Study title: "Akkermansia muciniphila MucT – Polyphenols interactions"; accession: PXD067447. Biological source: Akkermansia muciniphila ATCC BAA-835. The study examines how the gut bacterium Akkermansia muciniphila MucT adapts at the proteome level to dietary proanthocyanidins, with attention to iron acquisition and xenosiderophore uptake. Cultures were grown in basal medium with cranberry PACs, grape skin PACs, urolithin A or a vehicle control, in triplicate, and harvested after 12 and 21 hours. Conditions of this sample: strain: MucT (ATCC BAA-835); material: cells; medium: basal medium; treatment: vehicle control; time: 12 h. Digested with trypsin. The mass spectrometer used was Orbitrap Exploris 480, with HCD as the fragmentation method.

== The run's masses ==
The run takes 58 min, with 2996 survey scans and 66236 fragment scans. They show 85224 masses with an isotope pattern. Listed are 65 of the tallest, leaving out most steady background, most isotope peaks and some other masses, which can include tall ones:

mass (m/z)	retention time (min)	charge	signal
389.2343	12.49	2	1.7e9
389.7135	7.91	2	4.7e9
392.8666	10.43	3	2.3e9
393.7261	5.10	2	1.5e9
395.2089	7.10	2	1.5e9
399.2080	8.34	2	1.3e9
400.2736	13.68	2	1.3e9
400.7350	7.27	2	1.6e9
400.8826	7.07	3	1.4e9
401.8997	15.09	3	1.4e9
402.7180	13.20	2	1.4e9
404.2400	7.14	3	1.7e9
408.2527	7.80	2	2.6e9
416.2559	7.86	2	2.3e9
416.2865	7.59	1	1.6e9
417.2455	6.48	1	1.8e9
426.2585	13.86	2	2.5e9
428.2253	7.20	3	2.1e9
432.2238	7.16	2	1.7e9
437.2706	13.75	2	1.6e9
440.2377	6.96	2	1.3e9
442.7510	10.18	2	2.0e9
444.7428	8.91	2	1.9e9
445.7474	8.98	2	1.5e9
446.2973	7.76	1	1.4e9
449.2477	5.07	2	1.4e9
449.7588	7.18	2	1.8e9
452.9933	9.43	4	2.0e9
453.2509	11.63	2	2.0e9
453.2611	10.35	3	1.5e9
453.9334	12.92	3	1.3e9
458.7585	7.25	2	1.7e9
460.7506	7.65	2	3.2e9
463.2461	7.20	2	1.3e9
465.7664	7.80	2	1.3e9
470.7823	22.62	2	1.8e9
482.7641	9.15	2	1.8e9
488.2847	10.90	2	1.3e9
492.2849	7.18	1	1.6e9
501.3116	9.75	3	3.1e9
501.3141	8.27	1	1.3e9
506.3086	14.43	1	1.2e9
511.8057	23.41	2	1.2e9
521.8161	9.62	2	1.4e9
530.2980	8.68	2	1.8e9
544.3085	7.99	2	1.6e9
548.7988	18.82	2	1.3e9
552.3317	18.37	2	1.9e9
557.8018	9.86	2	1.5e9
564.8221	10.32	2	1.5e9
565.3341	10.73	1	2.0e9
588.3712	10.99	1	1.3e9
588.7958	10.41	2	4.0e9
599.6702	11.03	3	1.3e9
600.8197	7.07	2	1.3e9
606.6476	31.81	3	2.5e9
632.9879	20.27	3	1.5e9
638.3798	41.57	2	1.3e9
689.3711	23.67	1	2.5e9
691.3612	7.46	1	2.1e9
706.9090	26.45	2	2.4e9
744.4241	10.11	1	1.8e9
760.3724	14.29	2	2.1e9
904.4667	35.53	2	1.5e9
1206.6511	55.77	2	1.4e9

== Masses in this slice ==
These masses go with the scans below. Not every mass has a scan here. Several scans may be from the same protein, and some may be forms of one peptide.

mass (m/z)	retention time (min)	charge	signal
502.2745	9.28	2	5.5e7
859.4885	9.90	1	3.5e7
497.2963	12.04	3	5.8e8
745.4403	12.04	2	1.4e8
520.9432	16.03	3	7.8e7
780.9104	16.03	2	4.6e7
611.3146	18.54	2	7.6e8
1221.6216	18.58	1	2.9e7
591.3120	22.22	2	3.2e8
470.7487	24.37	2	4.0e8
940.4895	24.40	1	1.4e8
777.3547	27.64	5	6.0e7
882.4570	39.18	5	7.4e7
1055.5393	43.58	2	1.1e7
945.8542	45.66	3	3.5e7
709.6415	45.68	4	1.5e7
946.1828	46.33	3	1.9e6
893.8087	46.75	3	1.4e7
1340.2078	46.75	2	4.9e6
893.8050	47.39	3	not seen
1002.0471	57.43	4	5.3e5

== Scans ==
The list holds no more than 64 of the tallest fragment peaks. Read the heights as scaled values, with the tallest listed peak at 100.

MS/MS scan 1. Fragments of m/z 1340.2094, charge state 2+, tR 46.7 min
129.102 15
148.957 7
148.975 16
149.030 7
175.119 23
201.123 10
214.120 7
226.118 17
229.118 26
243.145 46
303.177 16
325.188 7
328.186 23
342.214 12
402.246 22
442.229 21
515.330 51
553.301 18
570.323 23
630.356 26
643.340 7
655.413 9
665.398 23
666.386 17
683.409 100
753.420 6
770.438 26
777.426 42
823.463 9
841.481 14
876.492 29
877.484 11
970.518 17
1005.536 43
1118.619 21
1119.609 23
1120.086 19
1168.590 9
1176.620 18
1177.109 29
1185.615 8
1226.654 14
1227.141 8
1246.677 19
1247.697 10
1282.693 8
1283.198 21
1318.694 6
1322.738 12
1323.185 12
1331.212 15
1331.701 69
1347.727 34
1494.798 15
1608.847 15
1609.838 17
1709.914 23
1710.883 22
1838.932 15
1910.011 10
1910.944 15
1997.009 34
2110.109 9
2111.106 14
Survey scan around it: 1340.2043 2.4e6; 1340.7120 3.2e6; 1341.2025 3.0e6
Fragment annotation:
m/z 175.119: y1
m/z 303.177: y2
m/z 402.246: y3
m/z 515.330: y4
m/z 630.356: y5
m/z 777.426: y6
m/z 876.492: y7
m/z 1005.536: y8
m/z 1118.619: y9
m/z 1246.677: y10
m/z 1347.727: y11
m/z 1494.798: y12
m/z 1608.847: y13
m/z 1838.932: y15
m/z 1997.009: y17
m/z 2110.109: y18
m/z 1176.620: y20++
m/z 1282.693: y22++
m/z 229.118: b2
m/z 328.186: b3
m/z 442.229: b4
m/z 570.323: b5
m/z 683.409: b6
m/z 770.438: b7
m/z 841.481: b8
m/z 970.518: b9
m/z 1185.615: b11
m/z 553.301: b5-NH3
m/z 665.398: b6-H2O
m/z 666.386: b6-NH3
m/z 753.420: b7-NH3
m/z 823.463: b8-H2O
m/z 1168.590: b11-NH3
m/z 201.123: a2
m/z 655.413: a6
m/z 1331.212: p-H2O++
m/z 1331.701: p-NH3++
m/z 214.120: int(VN)
m/z 243.145: int(NK)
m/z 342.214: int(VNK)
m/z 1283.198: y22++ isotope
m/z 1609.838: y13 isotope
m/z 2111.106: y18 isotope
Proposed sequence: DLVNKISAETNFTQIEVFDIVQR 99%
Protein: Histone family protein DNA-binding protein (Amuc_0281, B2UMR7)

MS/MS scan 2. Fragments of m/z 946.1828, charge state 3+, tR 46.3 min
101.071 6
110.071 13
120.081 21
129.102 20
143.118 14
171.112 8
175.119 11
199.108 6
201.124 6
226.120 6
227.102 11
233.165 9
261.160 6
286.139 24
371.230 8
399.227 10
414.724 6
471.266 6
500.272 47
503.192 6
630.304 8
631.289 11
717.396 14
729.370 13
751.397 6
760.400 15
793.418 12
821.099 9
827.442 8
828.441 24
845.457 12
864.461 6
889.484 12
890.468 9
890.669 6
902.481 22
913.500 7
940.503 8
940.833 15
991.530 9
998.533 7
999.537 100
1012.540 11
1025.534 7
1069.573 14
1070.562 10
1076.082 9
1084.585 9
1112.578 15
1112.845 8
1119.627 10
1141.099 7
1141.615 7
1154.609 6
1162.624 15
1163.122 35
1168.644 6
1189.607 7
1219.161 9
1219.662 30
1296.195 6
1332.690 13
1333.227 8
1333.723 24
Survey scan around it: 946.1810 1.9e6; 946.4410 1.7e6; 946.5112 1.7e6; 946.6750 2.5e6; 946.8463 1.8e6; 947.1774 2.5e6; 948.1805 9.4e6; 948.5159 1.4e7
Fragment annotation:
m/z 261.160: y4++
m/z 1076.082: y19++
m/z 1163.122: y21++
m/z 1219.662: y22++
m/z 1333.723: y24++
m/z 889.484: y24+++
m/z 171.112: b2
m/z 286.139: b3
m/z 399.227: b4
m/z 1296.195: b24++
m/z 129.102: y1-H2O
m/z 1154.609: y21-NH3++
m/z 143.118: a2
m/z 371.230: a4
m/z 940.503: p-NH3+++
m/z 101.071: Imm-Q
m/z 120.081: Imm-F
m/z 940.833: p-NH3+++ isotope
Proposed sequence: AVDIISSTLAEGDRVVIRN(+0.98)FGTFQVK 20%; or AVDIISSTLAEGDRVVIRNFGTFQ(+0.98)VK 15%; or something else 65%
Positional isomers that this scan does not fully resolve.
Protein: Histone family protein DNA-binding protein (Amuc_0281, B2UMR7), if the peptide is right

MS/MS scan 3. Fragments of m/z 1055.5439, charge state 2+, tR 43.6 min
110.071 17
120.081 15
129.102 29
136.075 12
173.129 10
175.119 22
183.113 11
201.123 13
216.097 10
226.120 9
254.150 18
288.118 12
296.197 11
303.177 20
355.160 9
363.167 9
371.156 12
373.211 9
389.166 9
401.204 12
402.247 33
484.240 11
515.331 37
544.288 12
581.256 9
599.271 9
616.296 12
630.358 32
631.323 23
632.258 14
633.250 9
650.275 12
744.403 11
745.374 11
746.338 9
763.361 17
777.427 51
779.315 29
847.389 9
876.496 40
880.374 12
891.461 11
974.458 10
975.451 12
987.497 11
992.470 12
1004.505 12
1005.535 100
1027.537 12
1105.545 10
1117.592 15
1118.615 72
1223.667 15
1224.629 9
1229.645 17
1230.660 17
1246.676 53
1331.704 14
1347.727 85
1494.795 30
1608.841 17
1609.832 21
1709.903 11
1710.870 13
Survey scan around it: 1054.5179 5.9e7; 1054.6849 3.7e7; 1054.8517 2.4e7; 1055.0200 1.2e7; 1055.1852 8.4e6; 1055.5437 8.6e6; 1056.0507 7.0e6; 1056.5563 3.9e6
Against scan 1, this peptide measures about 569.33 Da lighter. The peaks in common include scan 1's y6, y7, y8, y9, y10, y11, y12 and y13. Moved by the same mass: that scan's b11 to 616.296 (b6 here).
Fragment annotation:
m/z 175.119: y1
m/z 303.177: y2
m/z 402.247: y3
m/z 515.331: y4
m/z 630.358: y5
m/z 777.427: y6
m/z 876.496: y7
m/z 1005.535: y8
m/z 1118.615: y9
m/z 1246.676: y10
m/z 1347.727: y11
m/z 1494.795: y12
m/z 1608.841: y13
m/z 1709.903: y14
m/z 201.123: b2
m/z 401.204: b4
m/z 616.296: b6
m/z 763.361: b7
m/z 992.470: b9
m/z 1105.545: b10
m/z 1229.645: y10-NH3
m/z 183.113: b2-H2O
m/z 254.150: b3-H2O
m/z 484.240: b5-H2O
m/z 599.271: b6-NH3
m/z 746.338: b7-NH3
m/z 847.389: b8-NH3
m/z 974.458: b9-H2O
m/z 975.451: b9-NH3
m/z 173.129: a2
m/z 373.211: a4
m/z 216.097: int(TN)
m/z 288.118: int(SAE)
m/z 363.167: int(TNF)
m/z 389.166: int(SAET)
m/z 120.081: Imm-F
m/z 1609.832: y13 isotope
Proposed sequence: ISAETNFTQIEVFDIVQR 99%
Protein: Histone family protein DNA-binding protein (Amuc_0281, B2UMR7)

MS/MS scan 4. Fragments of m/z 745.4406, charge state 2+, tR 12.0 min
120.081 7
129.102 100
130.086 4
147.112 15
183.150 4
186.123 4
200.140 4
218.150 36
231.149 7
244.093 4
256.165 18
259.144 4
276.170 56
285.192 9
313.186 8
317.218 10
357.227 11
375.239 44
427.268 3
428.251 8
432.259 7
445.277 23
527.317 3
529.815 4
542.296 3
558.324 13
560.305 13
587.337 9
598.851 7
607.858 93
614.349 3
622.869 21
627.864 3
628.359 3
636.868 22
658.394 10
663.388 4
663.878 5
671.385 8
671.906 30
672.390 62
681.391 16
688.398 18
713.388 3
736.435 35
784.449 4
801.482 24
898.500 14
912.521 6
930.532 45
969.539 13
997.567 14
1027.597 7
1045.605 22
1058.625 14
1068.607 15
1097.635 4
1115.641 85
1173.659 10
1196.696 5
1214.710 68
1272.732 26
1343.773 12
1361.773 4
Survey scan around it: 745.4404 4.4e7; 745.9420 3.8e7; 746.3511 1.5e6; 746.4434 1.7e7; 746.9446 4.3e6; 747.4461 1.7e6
Fragment annotation:
m/z 147.112: y1
m/z 218.150: y2
m/z 317.218: y3
m/z 445.277: y4
m/z 560.305: y5
m/z 688.398: y6
m/z 801.482: y7
m/z 930.532: y8
m/z 1058.625: y9
m/z 529.815: y9++
m/z 1115.641: y10
m/z 558.324: y10++
m/z 1214.710: y11
m/z 607.858: y11++
m/z 671.906: y12++
m/z 276.170: b2
m/z 375.239: b3
m/z 432.259: b4
m/z 1045.605: b9
m/z 1173.659: b10
m/z 587.337: b10++
m/z 1272.732: b11
m/z 636.868: b11++
m/z 1343.773: b12
m/z 672.390: b12++
m/z 129.102: y1-H2O
m/z 130.086: y1-NH3
m/z 200.140: y2-H2O
m/z 427.268: y4-H2O
m/z 428.251: y4-NH3
m/z 542.296: y5-H2O
m/z 784.449: y7-NH3
m/z 912.521: y8-H2O
m/z 1097.635: y10-H2O
m/z 1196.696: y11-H2O
m/z 598.851: y11-H2O++
m/z 259.144: b2-NH3
m/z 357.227: b3-H2O
m/z 671.385: b6-H2O
m/z 1027.597: b9-H2O
m/z 627.864: b11-H2O++
m/z 628.359: b11-NH3++
m/z 663.388: b12-H2O++
m/z 663.878: b12-NH3++
m/z 736.435: p-H2O++
m/z 186.123: int(GK)
m/z 244.093: int(DQ)
m/z 285.192: int(KVG)
m/z 120.081: Imm-F
Proposed sequence: FKVGKELKDQVAK 99%
Protein: Histone family protein DNA-binding protein (Amuc_0281, B2UMR7)

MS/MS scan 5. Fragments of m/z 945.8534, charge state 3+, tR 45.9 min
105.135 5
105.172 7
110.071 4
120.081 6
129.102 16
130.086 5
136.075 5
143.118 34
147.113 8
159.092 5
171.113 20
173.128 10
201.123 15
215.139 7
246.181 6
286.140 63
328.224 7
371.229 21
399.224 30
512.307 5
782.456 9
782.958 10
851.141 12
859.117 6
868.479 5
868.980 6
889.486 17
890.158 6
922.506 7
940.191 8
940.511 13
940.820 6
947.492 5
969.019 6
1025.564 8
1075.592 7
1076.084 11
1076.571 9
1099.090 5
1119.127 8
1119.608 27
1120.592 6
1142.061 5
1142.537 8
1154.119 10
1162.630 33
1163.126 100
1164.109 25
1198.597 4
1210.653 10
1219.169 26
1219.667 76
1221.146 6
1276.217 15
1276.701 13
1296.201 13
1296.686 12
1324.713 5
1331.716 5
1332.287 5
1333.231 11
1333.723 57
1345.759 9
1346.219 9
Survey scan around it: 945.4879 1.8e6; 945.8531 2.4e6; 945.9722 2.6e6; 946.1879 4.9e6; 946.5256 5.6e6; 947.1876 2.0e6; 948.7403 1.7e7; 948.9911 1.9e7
Fragment annotation:
m/z 147.113: y1
m/z 246.181: y2
m/z 782.456: y13++
m/z 868.479: y15++
m/z 1075.592: y19++
m/z 1119.127: y20++
m/z 1162.630: y21++
m/z 1219.169: y22++
m/z 1333.231: y24++
m/z 171.113: b2
m/z 286.140: b3
m/z 399.224: b4
m/z 512.307: b5
m/z 129.102: y1-H2O
m/z 130.086: y1-NH3
m/z 1154.119: y21-NH3++
m/z 1210.653: y22-NH3++
m/z 1324.713: y24-NH3++
m/z 1099.090: b21-NH3++
m/z 143.118: a2
m/z 371.229: a4
m/z 940.191: p-NH3+++
m/z 120.081: Imm-F
m/z 782.958: y13++ isotope
m/z 868.980: y15++ isotope
Proposed sequence: AVDIISSTLAEGDRVVIRNFGTFQVK 90%
Protein: Histone family protein DNA-binding protein (Amuc_0281, B2UMR7)

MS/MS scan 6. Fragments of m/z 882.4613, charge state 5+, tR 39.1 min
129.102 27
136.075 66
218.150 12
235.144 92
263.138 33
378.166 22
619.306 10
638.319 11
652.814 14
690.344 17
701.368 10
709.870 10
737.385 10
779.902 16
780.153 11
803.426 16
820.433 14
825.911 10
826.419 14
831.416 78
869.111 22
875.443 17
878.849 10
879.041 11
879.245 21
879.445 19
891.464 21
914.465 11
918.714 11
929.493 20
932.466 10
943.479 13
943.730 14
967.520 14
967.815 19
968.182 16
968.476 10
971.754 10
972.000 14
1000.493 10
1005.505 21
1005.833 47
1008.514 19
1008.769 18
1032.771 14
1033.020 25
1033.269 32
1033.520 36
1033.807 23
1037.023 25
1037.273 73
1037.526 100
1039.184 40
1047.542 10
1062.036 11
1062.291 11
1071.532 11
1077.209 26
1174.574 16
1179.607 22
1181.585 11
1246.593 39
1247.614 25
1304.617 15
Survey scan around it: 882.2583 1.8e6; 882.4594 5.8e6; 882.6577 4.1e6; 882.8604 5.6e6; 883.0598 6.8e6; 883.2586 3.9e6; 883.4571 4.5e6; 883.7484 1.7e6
Fragment annotation: no assignments
Proposed sequence: no reliable match

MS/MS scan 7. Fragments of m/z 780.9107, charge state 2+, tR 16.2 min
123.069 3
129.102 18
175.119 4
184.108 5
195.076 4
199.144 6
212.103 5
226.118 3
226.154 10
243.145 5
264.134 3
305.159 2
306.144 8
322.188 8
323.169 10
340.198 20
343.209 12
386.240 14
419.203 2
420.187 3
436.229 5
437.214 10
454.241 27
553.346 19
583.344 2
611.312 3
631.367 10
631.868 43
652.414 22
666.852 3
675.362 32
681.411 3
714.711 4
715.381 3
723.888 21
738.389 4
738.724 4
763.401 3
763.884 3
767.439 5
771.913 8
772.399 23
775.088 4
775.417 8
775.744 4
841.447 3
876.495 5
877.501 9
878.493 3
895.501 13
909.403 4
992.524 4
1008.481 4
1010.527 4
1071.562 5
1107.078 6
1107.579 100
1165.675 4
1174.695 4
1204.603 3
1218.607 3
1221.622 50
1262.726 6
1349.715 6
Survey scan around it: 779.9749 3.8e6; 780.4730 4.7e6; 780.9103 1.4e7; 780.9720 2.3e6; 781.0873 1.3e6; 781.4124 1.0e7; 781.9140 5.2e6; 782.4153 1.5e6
Fragment annotation:
m/z 175.119: y1
m/z 343.209: y3
m/z 553.346: y5
m/z 652.414: y6
m/z 767.439: y7
m/z 895.501: y8
m/z 1010.527: y9
m/z 1107.579: y10
m/z 1221.622: y11
m/z 611.312: y11++
m/z 1349.715: y12
m/z 675.362: y12++
m/z 723.888: y13++
m/z 212.103: b2
m/z 340.198: b3
m/z 454.241: b4
m/z 909.403: b8
m/z 1008.481: b9
m/z 1218.607: b11
m/z 992.524: y9-H2O
m/z 1204.603: y11-NH3
m/z 666.852: y12-NH3++
m/z 715.381: y13-NH3++
m/z 195.076: b2-NH3
m/z 322.188: b3-H2O
m/z 323.169: b3-NH3
m/z 436.229: b4-H2O
m/z 437.214: b4-NH3
m/z 184.108: a2
m/z 772.399: p-NH3++
m/z 226.154: int(PK)
m/z 243.145: int(KN)
Proposed sequence: NPKNPDQDVPIPAR 99%
Protein: Histone family protein DNA-binding protein (Amuc_0281, B2UMR7)

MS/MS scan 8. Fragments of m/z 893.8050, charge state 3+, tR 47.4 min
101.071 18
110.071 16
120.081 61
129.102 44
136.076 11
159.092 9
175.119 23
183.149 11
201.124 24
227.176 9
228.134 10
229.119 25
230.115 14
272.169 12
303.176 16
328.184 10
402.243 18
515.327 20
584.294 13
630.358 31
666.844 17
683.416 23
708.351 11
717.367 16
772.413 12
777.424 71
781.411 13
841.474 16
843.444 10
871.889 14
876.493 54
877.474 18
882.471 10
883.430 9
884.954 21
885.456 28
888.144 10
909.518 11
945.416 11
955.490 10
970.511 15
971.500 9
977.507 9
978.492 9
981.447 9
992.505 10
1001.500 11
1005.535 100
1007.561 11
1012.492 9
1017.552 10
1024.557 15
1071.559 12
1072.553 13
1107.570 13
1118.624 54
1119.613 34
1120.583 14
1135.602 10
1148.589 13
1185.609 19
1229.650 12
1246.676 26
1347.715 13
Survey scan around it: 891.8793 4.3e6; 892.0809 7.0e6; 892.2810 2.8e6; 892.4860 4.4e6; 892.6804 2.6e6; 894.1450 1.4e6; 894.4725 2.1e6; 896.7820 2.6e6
The same neutral mass as scan 1, at another charge. The peaks in common include scan 1's y4, y5, y6, y7, y8, y9, y10 and y11.
Fragment annotation:
m/z 175.119: y1
m/z 303.176: y2
m/z 402.243: y3
m/z 515.327: y4
m/z 630.358: y5
m/z 777.424: y6
m/z 876.493: y7
m/z 1005.535: y8
m/z 1118.624: y9
m/z 1246.676: y10
m/z 1347.715: y11
m/z 955.490: y16++
m/z 1119.613: y19++
m/z 229.119: b2
m/z 328.184: b3
m/z 683.416: b6
m/z 841.474: b8
m/z 970.511: b9
m/z 1071.559: b10
m/z 1185.609: b11
m/z 666.844: b12++
m/z 717.367: b13++
m/z 781.411: b14++
m/z 1229.650: y10-NH3
m/z 584.294: b11-H2O++
m/z 708.351: b13-H2O++
m/z 201.124: a2
m/z 888.144: p-NH3+++
m/z 228.134: int(VQ)
m/z 230.115: int(TQ)
m/z 101.071: Imm-Q
m/z 120.081: Imm-F
m/z 1072.553: b10 isotope
Proposed sequence: DLVNKISAETNFTQIEVFDIVQR 99%
Protein: Histone family protein DNA-binding protein (Amuc_0281, B2UMR7)

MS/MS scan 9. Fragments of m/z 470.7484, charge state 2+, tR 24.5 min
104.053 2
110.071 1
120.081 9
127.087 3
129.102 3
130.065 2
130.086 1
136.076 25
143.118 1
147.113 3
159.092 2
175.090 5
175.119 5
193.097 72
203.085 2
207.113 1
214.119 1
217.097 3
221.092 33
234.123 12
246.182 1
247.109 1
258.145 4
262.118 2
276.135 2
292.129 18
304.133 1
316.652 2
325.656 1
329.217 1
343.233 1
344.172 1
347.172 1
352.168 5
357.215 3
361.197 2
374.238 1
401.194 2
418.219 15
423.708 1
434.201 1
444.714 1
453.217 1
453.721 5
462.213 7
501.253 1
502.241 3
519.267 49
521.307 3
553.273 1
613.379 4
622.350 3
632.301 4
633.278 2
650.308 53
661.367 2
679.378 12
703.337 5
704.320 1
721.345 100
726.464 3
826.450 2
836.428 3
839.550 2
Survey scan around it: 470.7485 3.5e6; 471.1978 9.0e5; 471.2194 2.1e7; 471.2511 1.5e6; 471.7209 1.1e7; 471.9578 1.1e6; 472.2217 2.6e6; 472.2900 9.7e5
Fragment annotation:
m/z 147.113: y1
m/z 246.182: y2
m/z 374.238: y3
m/z 521.307: y4
m/z 622.350: y5
m/z 679.378: y6
m/z 826.450: y7
m/z 262.118: b2
m/z 129.102: y1-H2O
m/z 130.086: y1-NH3
m/z 357.215: y3-NH3
m/z 661.367: y6-H2O
m/z 234.123: a2
m/z 120.081: Imm-F
Proposed sequence: NFGTFQVK 90%
Protein: Histone family protein DNA-binding protein (Amuc_0281, B2UMR7)
Probably mixed in: GYAMTGWR (2+, m/z 471.22): y1 175.119, b2 221.092, b3 292.129, y2 361.197, y3 418.219, y4 519.267, y5 650.308, y6 721.345

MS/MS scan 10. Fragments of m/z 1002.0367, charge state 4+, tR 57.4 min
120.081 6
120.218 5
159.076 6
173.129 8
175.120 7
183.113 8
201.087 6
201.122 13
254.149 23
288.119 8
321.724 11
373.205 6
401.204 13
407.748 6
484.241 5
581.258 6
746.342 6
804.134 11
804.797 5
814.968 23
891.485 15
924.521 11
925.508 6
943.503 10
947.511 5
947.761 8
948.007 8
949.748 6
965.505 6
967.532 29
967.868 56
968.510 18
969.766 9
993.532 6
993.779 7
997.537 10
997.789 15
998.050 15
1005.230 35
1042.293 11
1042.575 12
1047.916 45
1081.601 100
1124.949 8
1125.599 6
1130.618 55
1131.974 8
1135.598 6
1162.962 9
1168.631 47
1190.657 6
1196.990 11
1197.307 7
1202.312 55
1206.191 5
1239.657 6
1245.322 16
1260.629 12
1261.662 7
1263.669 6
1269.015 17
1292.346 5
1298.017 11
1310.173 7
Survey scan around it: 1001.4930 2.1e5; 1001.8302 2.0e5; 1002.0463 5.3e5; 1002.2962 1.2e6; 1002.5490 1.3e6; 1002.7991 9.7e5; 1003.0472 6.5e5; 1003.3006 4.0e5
Against scan 3, the neutral mass is about 1895.04 Da heavier. Shared peaks include scan 3's b2, b4 and y1.
Fragment annotation:
m/z 175.120: y1
m/z 321.724: y5++
m/z 407.748: y7++
m/z 814.968: y15++
m/z 804.134: y22+++
m/z 891.485: y24+++
m/z 924.521: y25+++
m/z 967.532: y26+++
m/z 1005.230: y27+++
m/z 1047.916: y28+++
m/z 1081.601: y29+++
m/z 1130.618: y30+++
m/z 1168.631: y31+++
m/z 1202.312: y32+++
m/z 1245.322: y33+++
m/z 1269.015: y34+++
m/z 1298.017: y35+++
m/z 201.122: b2
m/z 401.204: b4
m/z 925.508: y8-H2O
m/z 183.113: b2-H2O
m/z 254.149: b3-H2O
m/z 484.241: b5-H2O
m/z 746.342: b7-NH3
m/z 173.129: a2
m/z 373.205: a4
m/z 997.537: p-H2O++++
m/z 997.789: p-NH3++++
m/z 159.076: int(SA)
m/z 201.087: int(AE)
m/z 288.119: int(SAE)
m/z 120.081: Imm-F
m/z 967.868: y26+++ isotope
Proposed sequence: ISAETNFTQIEVFDIVQRAVDIISSTLAEGDRVVIR 90%
Protein: Histone family protein DNA-binding protein (Amuc_0281, B2UMR7)

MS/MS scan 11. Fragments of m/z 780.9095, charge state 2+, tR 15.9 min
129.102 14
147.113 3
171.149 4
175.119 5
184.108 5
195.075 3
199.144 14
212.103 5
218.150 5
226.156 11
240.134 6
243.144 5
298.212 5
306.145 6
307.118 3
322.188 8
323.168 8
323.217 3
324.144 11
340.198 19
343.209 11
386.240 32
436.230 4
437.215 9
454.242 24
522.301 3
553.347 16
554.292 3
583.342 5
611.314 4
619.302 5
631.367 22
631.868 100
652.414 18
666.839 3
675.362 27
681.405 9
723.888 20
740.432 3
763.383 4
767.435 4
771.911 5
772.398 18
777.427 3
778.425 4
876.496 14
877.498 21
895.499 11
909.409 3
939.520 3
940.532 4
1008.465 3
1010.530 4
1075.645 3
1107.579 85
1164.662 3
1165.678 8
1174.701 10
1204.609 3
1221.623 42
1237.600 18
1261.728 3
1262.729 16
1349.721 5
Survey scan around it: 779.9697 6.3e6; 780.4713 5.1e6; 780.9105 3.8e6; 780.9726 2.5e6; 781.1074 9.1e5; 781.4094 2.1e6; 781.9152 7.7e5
Same precursor as scan 7 and at about the same time. Recurring here: that scan's y8, y9, y10, y11, y11++, y12, y12++ and y13++.
Fragment annotation:
m/z 175.119: y1
m/z 343.209: y3
m/z 553.347: y5
m/z 652.414: y6
m/z 767.435: y7
m/z 895.499: y8
m/z 1010.530: y9
m/z 1107.579: y10
m/z 554.292: y10++
m/z 1221.623: y11
m/z 611.314: y11++
m/z 1349.721: y12
m/z 675.362: y12++
m/z 723.888: y13++
m/z 212.103: b2
m/z 340.198: b3
m/z 454.242: b4
m/z 909.409: b8
m/z 1008.465: b9
m/z 877.498: y8-H2O
m/z 195.075: b2-NH3
m/z 322.188: b3-H2O
m/z 323.168: b3-NH3
m/z 436.230: b4-H2O
m/z 437.215: b4-NH3
m/z 184.108: a2
m/z 771.911: p-H2O++
m/z 772.398: p-NH3++
m/z 226.156: int(PK)
m/z 243.144: int(KN)
Proposed sequence: NPKNPDQDVPIPAR 99%
Protein: Histone family protein DNA-binding protein (Amuc_0281, B2UMR7)
Probably mixed in: VVVPPKGAAPSAVPAAK (2+, m/z 779.97): y1 147.113, b2 199.144, y2 218.150, b3 298.212, y4 386.240, y8 740.432, y11 939.520, y14 1261.728

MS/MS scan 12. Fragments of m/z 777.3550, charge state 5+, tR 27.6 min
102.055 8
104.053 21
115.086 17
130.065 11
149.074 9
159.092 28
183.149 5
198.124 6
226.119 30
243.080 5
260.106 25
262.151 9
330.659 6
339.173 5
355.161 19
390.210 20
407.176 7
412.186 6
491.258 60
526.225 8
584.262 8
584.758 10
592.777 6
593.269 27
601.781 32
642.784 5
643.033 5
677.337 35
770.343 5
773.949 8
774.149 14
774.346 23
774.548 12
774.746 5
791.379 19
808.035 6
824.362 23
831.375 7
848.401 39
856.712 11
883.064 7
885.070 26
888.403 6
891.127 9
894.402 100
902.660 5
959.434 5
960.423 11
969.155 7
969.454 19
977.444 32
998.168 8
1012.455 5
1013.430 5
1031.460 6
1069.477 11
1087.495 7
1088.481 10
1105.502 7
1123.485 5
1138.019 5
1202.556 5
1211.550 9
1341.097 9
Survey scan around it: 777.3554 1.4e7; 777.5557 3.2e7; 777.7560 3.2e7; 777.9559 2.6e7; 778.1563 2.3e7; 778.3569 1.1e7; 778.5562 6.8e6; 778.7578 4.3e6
Fragment annotation: no assignments
Proposed sequence: unidentified

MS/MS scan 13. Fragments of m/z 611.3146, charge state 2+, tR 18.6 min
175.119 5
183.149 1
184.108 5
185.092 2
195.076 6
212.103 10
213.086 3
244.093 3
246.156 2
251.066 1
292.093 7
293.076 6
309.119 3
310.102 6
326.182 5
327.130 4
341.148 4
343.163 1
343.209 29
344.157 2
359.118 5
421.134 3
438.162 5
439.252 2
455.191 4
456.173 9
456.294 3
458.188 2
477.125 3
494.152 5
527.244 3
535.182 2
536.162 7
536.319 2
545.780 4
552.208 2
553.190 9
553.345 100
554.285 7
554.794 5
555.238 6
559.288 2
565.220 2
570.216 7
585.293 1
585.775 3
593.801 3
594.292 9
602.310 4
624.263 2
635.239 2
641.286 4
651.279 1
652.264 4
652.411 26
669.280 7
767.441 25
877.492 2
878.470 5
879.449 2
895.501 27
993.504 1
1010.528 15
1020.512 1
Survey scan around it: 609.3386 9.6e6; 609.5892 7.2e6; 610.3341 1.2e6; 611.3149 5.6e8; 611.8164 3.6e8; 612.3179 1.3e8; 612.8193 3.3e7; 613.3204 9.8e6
Relative to scan 11, this peptide measures about 339.19 Da lighter. The peaks in common include that scan's b2, y1, y3, y5, y6, y7, y8 and y9. Shifted by that mass: scan 11's b8 to 570.216 (b5 here), b9 to 669.280 (b6 here).
Fragment annotation:
m/z 175.119: y1
m/z 246.156: y2
m/z 343.209: y3
m/z 456.294: y4
m/z 553.345: y5
m/z 652.411: y6
m/z 767.441: y7
m/z 895.501: y8
m/z 1010.528: y9
m/z 212.103: b2
m/z 327.130: b3
m/z 455.191: b4
m/z 570.216: b5
m/z 669.280: b6
m/z 326.182: y3-NH3
m/z 536.319: y5-NH3
m/z 877.492: y8-H2O
m/z 878.470: y8-NH3
m/z 439.252: y8-H2O++
m/z 993.504: y9-NH3
m/z 545.780: y10-NH3++
m/z 195.076: b2-NH3
m/z 309.119: b3-H2O
m/z 310.102: b3-NH3
m/z 438.162: b4-NH3
m/z 552.208: b5-H2O
m/z 553.190: b5-NH3
m/z 651.279: b6-H2O
m/z 652.264: b6-NH3
m/z 184.108: a2
m/z 641.286: a6
m/z 602.310: p-H2O++
m/z 185.092: int(PD-CO)
m/z 213.086: int(PD)
m/z 244.093: int(DQ)
m/z 341.148: int(PDQ)
m/z 343.163: int(QDV)
m/z 359.118: int(DQD)
m/z 456.173: int(PDQD)
m/z 458.188: int(DQDV)
m/z 555.238: int(PDQDV)
Proposed sequence: NPDQDVPIPAR 99%
Protein: Histone family protein DNA-binding protein (Amuc_0281, B2UMR7)

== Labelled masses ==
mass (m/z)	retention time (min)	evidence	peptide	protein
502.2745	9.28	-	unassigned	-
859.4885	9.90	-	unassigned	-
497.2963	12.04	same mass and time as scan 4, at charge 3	FKVGKELKDQVAK	Histone family protein DNA-binding protein (B2UMR7)
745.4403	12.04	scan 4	FKVGKELKDQVAK	Histone family protein DNA-binding protein (B2UMR7)
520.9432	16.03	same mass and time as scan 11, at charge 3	NPKNPDQDVPIPAR	Histone family protein DNA-binding protein (B2UMR7)
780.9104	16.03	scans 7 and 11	NPKNPDQDVPIPAR	Histone family protein DNA-binding protein (B2UMR7)
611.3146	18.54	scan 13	NPDQDVPIPAR	Histone family protein DNA-binding protein (B2UMR7)
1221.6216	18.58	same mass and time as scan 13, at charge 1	NPDQDVPIPAR	Histone family protein DNA-binding protein (B2UMR7)
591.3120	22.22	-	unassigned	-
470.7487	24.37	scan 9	NFGTFQVK	Histone family protein DNA-binding protein (B2UMR7)
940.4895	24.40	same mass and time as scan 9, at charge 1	NFGTFQVK	Histone family protein DNA-binding protein (B2UMR7)
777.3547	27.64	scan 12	unassigned	-
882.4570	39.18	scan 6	unassigned	-
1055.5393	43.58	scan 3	ISAETNFTQIEVFDIVQR	Histone family protein DNA-binding protein (B2UMR7)
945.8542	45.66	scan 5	AVDIISSTLAEGDRVVIRNFGTFQVK	Histone family protein DNA-binding protein (B2UMR7)
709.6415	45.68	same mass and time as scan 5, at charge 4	AVDIISSTLAEGDRVVIRNFGTFQVK	Histone family protein DNA-binding protein (B2UMR7)
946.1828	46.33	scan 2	AVDIISSTLAEGDRVVIRN(+0.98)FGTFQVK (only a guess)	Histone family protein DNA-binding protein (B2UMR7), if the peptide is right
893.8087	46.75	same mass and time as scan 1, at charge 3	DLVNKISAETNFTQIEVFDIVQR	Histone family protein DNA-binding protein (B2UMR7)
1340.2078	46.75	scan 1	DLVNKISAETNFTQIEVFDIVQR	Histone family protein DNA-binding protein (B2UMR7)
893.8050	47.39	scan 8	DLVNKISAETNFTQIEVFDIVQR	Histone family protein DNA-binding protein (B2UMR7)
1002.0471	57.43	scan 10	ISAETNFTQIEVFDIVQRAVDIISSTLAEGDRVVIR	Histone family protein DNA-binding protein (B2UMR7)

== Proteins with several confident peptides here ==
- Scans 1, 3, 4, 5, 7, 8, 9, 10, 11 and 13: 8 peptides of Histone family protein DNA-binding protein (Amuc_0281, B2UMR7). These scans cover residues 9-57, 66-79 and 84-96 of its 101 residues. Scan 2 may belong here too.